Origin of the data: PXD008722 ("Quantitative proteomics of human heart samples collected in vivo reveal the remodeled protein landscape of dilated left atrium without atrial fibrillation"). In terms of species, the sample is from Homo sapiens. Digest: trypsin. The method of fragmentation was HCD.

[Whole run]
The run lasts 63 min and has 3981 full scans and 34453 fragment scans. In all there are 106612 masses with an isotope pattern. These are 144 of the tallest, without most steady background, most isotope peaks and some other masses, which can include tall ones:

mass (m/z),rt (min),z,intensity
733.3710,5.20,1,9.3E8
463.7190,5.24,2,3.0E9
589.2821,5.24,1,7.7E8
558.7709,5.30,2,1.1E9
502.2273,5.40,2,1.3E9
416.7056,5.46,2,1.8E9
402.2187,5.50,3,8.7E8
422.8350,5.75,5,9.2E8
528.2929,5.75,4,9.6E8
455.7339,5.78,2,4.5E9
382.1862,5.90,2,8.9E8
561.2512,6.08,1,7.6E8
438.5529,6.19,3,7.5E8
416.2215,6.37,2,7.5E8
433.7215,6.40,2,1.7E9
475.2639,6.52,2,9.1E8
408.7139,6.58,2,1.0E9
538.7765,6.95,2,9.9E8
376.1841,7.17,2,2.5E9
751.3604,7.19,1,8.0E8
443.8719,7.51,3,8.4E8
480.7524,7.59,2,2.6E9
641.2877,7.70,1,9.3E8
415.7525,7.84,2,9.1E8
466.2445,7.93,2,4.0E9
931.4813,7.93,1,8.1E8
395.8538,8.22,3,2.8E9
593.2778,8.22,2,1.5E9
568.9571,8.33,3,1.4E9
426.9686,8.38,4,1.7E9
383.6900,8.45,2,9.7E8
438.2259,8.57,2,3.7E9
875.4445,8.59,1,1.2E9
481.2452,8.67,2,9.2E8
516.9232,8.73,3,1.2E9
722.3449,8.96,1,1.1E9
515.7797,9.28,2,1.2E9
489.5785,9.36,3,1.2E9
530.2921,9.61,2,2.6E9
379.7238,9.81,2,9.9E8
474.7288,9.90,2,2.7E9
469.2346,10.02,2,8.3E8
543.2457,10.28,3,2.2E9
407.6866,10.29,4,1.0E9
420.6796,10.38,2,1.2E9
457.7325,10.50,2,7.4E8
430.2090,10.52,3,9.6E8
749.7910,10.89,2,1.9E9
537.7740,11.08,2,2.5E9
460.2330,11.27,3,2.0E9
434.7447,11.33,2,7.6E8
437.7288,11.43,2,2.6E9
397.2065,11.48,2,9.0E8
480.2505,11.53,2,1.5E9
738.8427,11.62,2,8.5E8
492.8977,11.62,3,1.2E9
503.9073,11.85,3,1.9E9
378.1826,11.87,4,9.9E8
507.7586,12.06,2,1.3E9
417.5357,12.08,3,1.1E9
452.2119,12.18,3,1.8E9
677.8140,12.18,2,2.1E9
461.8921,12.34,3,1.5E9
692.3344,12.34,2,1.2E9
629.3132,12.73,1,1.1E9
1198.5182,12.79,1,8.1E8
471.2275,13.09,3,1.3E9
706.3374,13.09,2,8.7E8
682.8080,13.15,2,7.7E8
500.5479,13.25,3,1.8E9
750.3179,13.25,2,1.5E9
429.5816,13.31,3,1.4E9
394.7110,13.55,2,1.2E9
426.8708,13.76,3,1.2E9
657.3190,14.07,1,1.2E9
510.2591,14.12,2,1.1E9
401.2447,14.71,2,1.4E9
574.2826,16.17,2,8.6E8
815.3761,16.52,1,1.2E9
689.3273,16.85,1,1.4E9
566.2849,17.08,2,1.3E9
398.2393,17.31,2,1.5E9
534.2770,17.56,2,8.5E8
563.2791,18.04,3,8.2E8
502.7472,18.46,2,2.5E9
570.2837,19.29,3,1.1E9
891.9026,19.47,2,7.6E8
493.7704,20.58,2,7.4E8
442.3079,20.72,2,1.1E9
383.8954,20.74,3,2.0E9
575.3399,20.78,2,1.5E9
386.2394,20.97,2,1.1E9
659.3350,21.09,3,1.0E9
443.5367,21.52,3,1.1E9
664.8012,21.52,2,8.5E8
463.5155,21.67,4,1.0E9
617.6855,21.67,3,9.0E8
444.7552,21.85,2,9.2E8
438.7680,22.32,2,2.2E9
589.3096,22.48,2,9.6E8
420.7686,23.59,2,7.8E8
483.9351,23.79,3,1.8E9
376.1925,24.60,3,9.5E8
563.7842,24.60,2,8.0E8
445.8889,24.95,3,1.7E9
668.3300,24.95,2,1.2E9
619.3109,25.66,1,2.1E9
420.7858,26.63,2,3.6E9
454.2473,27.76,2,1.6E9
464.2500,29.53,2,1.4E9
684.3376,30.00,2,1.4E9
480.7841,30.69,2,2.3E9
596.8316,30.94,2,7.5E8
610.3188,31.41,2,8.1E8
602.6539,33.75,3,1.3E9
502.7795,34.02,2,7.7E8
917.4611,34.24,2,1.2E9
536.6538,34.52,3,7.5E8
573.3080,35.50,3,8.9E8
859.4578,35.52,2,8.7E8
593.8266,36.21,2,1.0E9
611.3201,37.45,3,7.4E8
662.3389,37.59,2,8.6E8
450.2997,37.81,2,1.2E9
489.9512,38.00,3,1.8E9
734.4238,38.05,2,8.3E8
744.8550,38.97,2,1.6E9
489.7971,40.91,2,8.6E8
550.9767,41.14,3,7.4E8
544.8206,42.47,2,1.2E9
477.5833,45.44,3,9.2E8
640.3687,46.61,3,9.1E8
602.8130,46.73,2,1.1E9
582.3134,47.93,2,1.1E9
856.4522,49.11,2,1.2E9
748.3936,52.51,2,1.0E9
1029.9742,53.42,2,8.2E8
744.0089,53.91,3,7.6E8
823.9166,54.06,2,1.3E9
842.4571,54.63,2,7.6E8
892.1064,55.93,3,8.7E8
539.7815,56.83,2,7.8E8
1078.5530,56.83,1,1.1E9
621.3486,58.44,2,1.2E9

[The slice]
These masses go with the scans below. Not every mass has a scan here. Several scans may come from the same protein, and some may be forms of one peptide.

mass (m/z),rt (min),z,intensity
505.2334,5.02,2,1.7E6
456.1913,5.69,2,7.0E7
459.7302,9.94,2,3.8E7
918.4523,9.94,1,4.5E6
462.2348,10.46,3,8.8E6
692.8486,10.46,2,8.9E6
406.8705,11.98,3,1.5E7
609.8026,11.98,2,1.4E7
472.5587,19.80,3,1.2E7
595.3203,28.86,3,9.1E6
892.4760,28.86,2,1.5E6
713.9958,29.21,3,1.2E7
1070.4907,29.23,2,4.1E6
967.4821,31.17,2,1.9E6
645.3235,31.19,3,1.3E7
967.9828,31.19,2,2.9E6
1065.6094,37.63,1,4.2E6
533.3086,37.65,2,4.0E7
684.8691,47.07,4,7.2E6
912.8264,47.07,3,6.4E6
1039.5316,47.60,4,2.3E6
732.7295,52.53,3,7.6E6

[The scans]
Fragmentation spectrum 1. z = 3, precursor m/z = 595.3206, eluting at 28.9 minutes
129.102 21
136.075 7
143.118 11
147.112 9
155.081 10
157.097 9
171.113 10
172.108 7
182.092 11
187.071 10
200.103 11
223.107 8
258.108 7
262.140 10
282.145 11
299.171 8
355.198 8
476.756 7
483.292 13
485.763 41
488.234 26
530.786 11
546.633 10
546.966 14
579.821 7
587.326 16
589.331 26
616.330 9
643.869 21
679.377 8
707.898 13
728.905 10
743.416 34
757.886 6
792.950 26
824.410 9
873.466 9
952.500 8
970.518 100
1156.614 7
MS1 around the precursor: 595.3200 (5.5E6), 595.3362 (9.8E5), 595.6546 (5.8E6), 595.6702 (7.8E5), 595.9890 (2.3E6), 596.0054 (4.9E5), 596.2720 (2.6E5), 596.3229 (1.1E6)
Top hit: VGLGEATSVPGTVKPEDK (0.99)
Fragment matches: 129.102 a2, 143.118 GL-CO internal, 147.112 y1, 155.081 PG internal, 157.097 b2, 171.113 GL internal, 187.071 GE internal, 258.108 GEA internal, 262.140 y2, 355.198 KPE internal, 476.756 y9-H2O^2+, 483.292 PGTVK internal, 485.763 y9^2+, 488.234 y4, 616.330 y5, 757.886 y15^2+, 873.466 y8, 952.500 y9-H2O, 970.518 y9, 1156.614 y11

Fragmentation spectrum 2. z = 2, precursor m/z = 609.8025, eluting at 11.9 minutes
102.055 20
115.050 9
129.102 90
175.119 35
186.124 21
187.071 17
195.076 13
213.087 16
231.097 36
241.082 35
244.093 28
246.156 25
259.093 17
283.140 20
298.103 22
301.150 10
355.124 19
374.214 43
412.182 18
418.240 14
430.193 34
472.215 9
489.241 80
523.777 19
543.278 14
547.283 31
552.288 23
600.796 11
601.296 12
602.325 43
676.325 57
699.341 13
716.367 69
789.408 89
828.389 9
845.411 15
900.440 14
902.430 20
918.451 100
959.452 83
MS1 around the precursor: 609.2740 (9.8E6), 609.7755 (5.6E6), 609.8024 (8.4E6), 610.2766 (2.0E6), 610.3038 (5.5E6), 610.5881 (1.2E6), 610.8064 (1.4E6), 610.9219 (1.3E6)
Top hit: DGKELEETAAR (0.99)
Fragment matches: 102.055 immonium E, 175.119 y1, 186.124 GK internal, 213.087 ET-H2O internal, 231.097 ET internal, 246.156 y2, 283.140 b3-H2O, 301.150 b3, 412.182 b4-H2O, 418.240 y4, 430.193 b4, 523.777 y9^2+, 543.278 b5, 547.283 y5, 552.288 y10^2+, 600.796 precursor-H2O^2+, 601.296 precursor-H2O^2+ 13C, 676.325 y6, 789.408 y7, 900.440 y8-H2O, 918.451 y8
Probable co-eluting peptide: EEGGENLDQAR/2 at m/z 609.27, with 259.093 b2, 374.214 y3, 489.241 y4, 602.325 y5, 716.367 y6, 845.411 y7, 902.430 y8, 959.452 y9

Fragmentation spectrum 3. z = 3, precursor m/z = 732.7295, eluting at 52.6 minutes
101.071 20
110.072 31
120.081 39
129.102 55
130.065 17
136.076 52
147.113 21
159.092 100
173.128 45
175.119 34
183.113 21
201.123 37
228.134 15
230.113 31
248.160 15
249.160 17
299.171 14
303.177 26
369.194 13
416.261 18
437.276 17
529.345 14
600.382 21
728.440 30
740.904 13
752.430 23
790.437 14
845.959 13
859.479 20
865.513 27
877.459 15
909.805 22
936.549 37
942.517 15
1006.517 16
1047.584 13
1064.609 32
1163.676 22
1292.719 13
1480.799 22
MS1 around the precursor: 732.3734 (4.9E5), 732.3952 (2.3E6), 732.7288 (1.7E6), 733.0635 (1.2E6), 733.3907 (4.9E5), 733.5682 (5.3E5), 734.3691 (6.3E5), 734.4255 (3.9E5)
Top hit: LSWTQVSTEVQALNYKVTK via the M+1 peak (0.99)
Fragment matches: 101.071 immonium Q, 129.102 y1-H2O, 136.076 immonium Y, 147.113 y1, 159.092 immonium W, 173.128 a2, 183.113 b2-H2O, 201.123 b2, 228.134 QV internal, 230.113 TQ internal, 248.160 y2, 299.171 VQA internal, 369.194 b3-H2O, 740.904 y13^2+, 752.430 y6, 790.437 y14^2+, 845.959 y15-NH3^2+, 865.513 y7, 936.549 y8, 1047.584 y9-NH3, 1064.609 y9, 1163.676 y10, 1292.719 y11, 1480.799 y13

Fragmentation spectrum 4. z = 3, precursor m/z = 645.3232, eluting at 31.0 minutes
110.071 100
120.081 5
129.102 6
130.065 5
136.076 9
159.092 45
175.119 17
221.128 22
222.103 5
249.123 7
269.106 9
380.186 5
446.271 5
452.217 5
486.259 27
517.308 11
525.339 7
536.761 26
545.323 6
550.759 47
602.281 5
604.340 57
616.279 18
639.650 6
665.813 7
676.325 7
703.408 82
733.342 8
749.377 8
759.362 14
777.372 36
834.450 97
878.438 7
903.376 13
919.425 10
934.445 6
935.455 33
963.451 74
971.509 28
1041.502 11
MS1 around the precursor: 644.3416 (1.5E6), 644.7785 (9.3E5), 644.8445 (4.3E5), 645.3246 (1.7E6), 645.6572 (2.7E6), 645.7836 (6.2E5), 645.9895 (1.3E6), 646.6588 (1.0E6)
Top hit: RDTTTTTWHMVSATVAR (0.99)
Fragment matches: 110.071 immonium H, 159.092 immonium W, 175.119 y1, 269.106 HM internal, 380.186 b7-H2O^2+, 446.271 y4, 486.259 y9^2+, 517.308 y5, 550.759 b9^2+, 604.340 y6, 616.279 b10^2+, 639.650 precursor-NH3^3+, 665.813 b11^2+, 676.325 b6, 703.408 y7, 749.377 a7, 759.362 b7-H2O, 777.372 b7, 834.450 y8, 935.455 a8, 963.451 b8, 971.509 y9

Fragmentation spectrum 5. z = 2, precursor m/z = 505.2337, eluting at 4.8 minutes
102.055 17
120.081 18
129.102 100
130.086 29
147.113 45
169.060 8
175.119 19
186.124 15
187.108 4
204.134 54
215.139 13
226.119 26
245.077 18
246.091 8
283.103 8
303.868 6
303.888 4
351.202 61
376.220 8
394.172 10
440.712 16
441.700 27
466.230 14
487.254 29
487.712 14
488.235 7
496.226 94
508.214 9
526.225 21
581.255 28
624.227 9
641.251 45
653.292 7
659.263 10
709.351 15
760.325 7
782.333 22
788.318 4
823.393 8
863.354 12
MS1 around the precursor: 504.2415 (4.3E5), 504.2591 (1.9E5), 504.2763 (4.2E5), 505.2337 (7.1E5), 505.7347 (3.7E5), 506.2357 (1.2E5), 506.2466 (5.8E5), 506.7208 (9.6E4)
Top hit: EGNKDDFGK (0.99)
Fragment matches: 102.055 a1, 120.081 immonium F, 129.102 y1-H2O, 130.086 y1-NH3, 147.113 y1, 169.060 b2-H2O, 186.124 y2-H2O, 187.108 y2-NH3, 204.134 y2, 283.103 b3-H2O, 351.202 y3, 440.712 y8^2+, 466.230 y4, 496.226 precursor-H2O^2+, 526.225 b5-H2O, 581.255 y5, 641.251 b6-H2O, 659.263 b6, 709.351 y6, 788.318 b7-H2O, 823.393 y7, 863.354 b8

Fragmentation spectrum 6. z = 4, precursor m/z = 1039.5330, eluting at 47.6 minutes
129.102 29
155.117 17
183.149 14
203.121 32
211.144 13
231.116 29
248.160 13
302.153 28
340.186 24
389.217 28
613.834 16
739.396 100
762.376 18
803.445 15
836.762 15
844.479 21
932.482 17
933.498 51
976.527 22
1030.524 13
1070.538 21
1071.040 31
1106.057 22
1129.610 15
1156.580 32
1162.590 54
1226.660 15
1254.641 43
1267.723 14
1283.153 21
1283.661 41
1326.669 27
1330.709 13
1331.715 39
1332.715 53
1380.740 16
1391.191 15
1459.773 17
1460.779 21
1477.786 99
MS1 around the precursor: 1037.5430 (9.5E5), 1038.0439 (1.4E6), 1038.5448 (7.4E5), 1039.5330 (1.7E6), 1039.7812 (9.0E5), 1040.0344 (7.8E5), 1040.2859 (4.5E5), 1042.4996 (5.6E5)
Top hit: VMAVNKYGIGEPLESGPVTAC[+57.0215]NPYKPPGPPSTPEVSAITK via the M+2 peak (0.99)
Fragment matches: 129.102 y1-H2O, 183.149 PL-CO internal, 203.121 a2, 211.144 PL internal, 231.116 b2, 248.160 y2, 302.153 b3, 340.186 EPL internal, 389.217 PYK internal, 613.834 y12^2+, 739.396 y15^2+, 803.445 y16^2+, 836.762 y24^3+, 844.479 y8, 933.498 y18^2+, 976.527 b9, 1070.538 y20^2+, 1071.040 y20^2+ 13C, 1106.057 y21^2+, 1129.610 y11, 1156.580 y22^2+, 1162.590 b11, 1226.660 y12, 1254.641 y24^2+, 1283.153 y25^2+, 1283.661 y25^2+ 13C, 1326.669 y26^2+, 1380.740 y14, 1391.191 y27^2+, 1459.773 y15-H2O, 1460.779 y15-H2O 13C, 1477.786 y15

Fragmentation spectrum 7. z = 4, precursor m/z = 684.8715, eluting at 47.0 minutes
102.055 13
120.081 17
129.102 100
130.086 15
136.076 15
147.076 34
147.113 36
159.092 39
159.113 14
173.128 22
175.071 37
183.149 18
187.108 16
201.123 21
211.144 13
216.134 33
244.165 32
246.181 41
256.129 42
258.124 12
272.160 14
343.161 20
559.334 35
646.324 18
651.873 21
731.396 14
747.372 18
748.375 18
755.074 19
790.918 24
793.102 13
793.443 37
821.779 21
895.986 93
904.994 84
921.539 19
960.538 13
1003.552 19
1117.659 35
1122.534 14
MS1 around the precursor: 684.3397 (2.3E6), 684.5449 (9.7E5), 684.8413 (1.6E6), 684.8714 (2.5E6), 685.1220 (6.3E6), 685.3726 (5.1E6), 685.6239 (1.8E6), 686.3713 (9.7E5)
Top hit: SSVSLAWSKPIYDGGAPVKGYVVEVK (0.99)
Fragment matches: 102.055 immonium E, 129.102 y1-H2O, 130.086 y1-NH3, 136.076 immonium Y, 147.076 a2, 147.113 y1, 159.092 immonium W, 159.113 SV-CO internal, 173.128 SL-CO internal, 175.071 b2, 183.149 PI-CO internal, 187.108 SV internal, 201.123 SL internal, 211.144 PI internal, 216.134 SK internal, 246.181 y2, 256.129 b3-H2O, 258.124 AW internal, 272.160 SLA internal, 343.161 b4-H2O, 559.334 y10^2+, 651.873 y13^2+, 731.396 y20^3+, 790.918 y15^2+, 793.443 y7, 821.779 y23^3+, 895.986 y17^2+, 921.539 y8, 1003.552 y19^2+, 1117.659 y10

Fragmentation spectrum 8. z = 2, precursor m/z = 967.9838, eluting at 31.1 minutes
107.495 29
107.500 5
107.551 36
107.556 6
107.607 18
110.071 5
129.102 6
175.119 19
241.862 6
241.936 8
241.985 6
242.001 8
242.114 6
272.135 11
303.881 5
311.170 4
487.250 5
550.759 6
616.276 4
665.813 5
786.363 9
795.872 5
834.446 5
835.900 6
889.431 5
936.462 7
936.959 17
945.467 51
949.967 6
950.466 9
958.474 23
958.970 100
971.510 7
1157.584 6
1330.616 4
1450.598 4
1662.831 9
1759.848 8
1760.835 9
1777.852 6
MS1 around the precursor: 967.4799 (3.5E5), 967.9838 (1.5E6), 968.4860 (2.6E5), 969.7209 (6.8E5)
Top hit: RDTTTTTWHMVSATVAR via the M+1 peak (0.99)
Fragment matches: 110.071 immonium H, 175.119 y1, 272.135 b2, 550.759 b9^2+, 616.276 b10^2+, 665.813 b11^2+, 786.363 b14-H2O^2+, 834.446 y8, 835.900 b15-H2O^2+, 889.431 y16^2+, 958.474 precursor-H2O^2+, 958.970 precursor-NH3^2+, 971.510 y9, 1157.584 y10, 1330.616 b11, 1662.831 y15, 1759.848 b16, 1760.835 y16-NH3, 1777.852 y16

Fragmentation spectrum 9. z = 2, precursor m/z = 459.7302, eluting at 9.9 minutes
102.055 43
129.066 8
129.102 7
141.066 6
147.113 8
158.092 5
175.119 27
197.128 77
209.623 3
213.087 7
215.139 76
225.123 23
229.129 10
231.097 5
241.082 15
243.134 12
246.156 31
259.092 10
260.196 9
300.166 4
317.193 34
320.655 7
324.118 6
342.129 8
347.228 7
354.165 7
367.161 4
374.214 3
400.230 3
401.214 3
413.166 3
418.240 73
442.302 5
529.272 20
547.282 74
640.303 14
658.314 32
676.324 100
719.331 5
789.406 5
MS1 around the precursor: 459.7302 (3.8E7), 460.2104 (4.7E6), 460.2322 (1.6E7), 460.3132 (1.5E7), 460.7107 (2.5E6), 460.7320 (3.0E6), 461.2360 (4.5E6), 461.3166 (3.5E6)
Compared with scan 2, this peptide measures about 300.14 Da lighter. Recurring here: scan 2's y1, y2, y4, y5, y6 and y7. Moved by the same mass: scan 2's b5 to 243.134 (b2 here).
Top hit: ELEETAAR (0.99)
Fragment matches: 102.055 a1, 158.092 y1-NH3, 175.119 y1, 209.623 y4^2+, 213.087 ET-H2O internal, 215.139 a2, 225.123 b2-H2O, 229.129 y2-NH3, 231.097 ET internal, 241.082 EE-H2O internal, 243.134 b2, 246.156 y2, 259.092 EE internal, 300.166 y3-NH3, 317.193 y3, 354.165 b3-H2O, 400.230 y4-H2O, 401.214 y4-NH3, 418.240 y4, 529.272 y5-H2O, 547.282 y5, 658.314 y6-H2O, 676.324 y6, 789.406 y7

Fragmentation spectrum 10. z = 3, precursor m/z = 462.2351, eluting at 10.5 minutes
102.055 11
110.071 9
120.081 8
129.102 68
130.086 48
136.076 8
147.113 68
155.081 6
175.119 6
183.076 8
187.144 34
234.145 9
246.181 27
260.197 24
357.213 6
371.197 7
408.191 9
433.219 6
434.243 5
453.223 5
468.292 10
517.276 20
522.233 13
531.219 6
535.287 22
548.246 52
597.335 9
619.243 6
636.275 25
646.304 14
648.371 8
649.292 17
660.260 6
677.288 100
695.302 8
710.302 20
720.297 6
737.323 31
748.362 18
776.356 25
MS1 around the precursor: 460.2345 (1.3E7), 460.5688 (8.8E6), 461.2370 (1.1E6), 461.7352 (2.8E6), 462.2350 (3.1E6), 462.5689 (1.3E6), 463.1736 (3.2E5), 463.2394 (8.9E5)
Top hit: KAYATITNNC[+57.0215]TK (0.99)
Fragment matches: 129.102 y1-H2O, 130.086 y1-NH3, 136.076 immonium Y, 147.113 y1, 408.191 y3, 434.243 b4, 517.276 b5-H2O, 522.233 y4, 535.287 b5, 636.275 y5, 648.371 b6, 720.297 y6-NH3, 737.323 y6

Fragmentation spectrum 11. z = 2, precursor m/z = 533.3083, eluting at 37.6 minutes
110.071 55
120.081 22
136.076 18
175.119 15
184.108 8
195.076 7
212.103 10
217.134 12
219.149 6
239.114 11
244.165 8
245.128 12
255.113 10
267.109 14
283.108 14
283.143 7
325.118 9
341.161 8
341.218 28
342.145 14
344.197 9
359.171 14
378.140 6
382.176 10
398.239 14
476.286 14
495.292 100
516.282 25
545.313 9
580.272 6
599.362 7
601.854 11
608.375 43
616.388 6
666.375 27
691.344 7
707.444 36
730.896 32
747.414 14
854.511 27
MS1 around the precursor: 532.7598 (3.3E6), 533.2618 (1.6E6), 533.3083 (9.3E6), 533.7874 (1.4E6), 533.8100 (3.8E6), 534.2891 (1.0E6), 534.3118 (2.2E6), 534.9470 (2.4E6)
Top hit: NPFVLPGPPK (0.99)
Fragment matches: 120.081 immonium F, 184.108 a2, 195.076 b2-NH3, 212.103 b2, 217.134 PF-CO internal, 244.165 y2, 245.128 PF internal, 341.161 b3-H2O, 341.218 y3, 342.145 b3-NH3, 344.197 PFV internal, 359.171 b3, 398.239 y4, 476.286 y9^2+, 495.292 y5, 608.375 y6, 707.444 y7, 854.511 y8

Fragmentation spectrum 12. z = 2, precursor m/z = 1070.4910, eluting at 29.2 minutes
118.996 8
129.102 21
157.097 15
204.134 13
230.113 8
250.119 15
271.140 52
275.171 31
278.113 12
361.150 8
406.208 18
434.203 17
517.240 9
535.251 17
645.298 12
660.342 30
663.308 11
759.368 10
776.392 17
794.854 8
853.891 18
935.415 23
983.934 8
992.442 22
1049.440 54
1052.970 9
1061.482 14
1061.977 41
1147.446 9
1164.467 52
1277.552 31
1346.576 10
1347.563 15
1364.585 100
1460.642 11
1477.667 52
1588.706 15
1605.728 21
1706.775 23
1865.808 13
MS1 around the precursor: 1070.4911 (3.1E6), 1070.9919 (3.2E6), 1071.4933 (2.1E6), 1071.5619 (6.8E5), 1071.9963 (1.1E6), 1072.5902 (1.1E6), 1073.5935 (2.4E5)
Top hit: GVNYTQLSIDNC[+57.0215]DRNDAGK (0.99)
Fragment matches: 129.102 a2, 157.097 b2, 204.134 y2, 230.113 TQ internal, 250.119 NY-CO internal, 271.140 b3, 275.171 y3, 278.113 NY internal, 406.208 a4, 434.203 b4, 517.240 b5-H2O, 535.251 b5, 645.298 b6-H2O, 660.342 y6, 663.308 b6, 759.368 b7-NH3, 776.392 b7, 794.854 y14-NH3^2+, 853.891 y15^2+, 983.934 y17-NH3^2+, 992.442 y17^2+, 1049.440 y9, 1061.482 precursor-H2O^2+, 1061.977 precursor-NH3^2+, 1147.446 y10-NH3, 1164.467 y10, 1277.552 y11, 1346.576 y12-H2O, 1347.563 y12-NH3, 1364.585 y12, 1460.642 y13-NH3, 1477.667 y13, 1588.706 y14-NH3, 1605.728 y14, 1706.775 y15, 1865.808 b16

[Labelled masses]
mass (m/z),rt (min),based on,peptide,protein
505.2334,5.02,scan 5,EGNKDDFGK,TTN
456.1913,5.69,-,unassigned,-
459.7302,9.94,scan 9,ELEETAAR,TTN (or a close relative)
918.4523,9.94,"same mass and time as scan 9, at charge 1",ELEETAAR,TTN (or a close relative)
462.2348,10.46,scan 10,KAYATITNNC[+57.0215]TK,TTN
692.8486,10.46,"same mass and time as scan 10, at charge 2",KAYATITNNC[+57.0215]TK,TTN
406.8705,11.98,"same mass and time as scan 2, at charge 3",DGKELEETAAR,TTN
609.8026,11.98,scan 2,DGKELEETAAR,TTN
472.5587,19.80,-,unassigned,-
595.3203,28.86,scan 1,VGLGEATSVPGTVKPEDK,TTN
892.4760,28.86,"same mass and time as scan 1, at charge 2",VGLGEATSVPGTVKPEDK,TTN
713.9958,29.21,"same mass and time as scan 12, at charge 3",GVNYTQLSIDNC[+57.0215]DRNDAGK,TTN
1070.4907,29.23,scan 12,GVNYTQLSIDNC[+57.0215]DRNDAGK,TTN
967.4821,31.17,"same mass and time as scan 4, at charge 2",RDTTTTTWHMVSATVAR,TTN
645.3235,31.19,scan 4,RDTTTTTWHMVSATVAR,TTN
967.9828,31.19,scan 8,RDTTTTTWHMVSATVAR via the M+1 peak,TTN
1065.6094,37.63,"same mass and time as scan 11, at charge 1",NPFVLPGPPK,TTN
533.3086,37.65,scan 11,NPFVLPGPPK,TTN
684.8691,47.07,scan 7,SSVSLAWSKPIYDGGAPVKGYVVEVK,TTN
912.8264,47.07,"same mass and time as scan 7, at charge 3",SSVSLAWSKPIYDGGAPVKGYVVEVK,TTN
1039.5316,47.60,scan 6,VMAVNKYGIGEPLESGPVTAC[+57.0215]NPYKPPGPPSTPEVSAITK via the M+2 peak,TTN
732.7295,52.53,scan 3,LSWTQVSTEVQALNYKVTK via the M+1 peak,TTN

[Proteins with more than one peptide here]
- Scans 1, 2, 3, 4, 5, 6, 7, 8, 9, 10, 11 and 12: 11 peptides of Titin (TTN, Q8WZ42). These scans cover residues 24741-24750, 24928-24945, 25001-25019, 25300-25308, 25372-25388, 25671-25681, 25774-25792, 25803-25842, 25944-25969 and 26170-26181 of its 34350 residues. 1 of the peptides could also come from a close relative.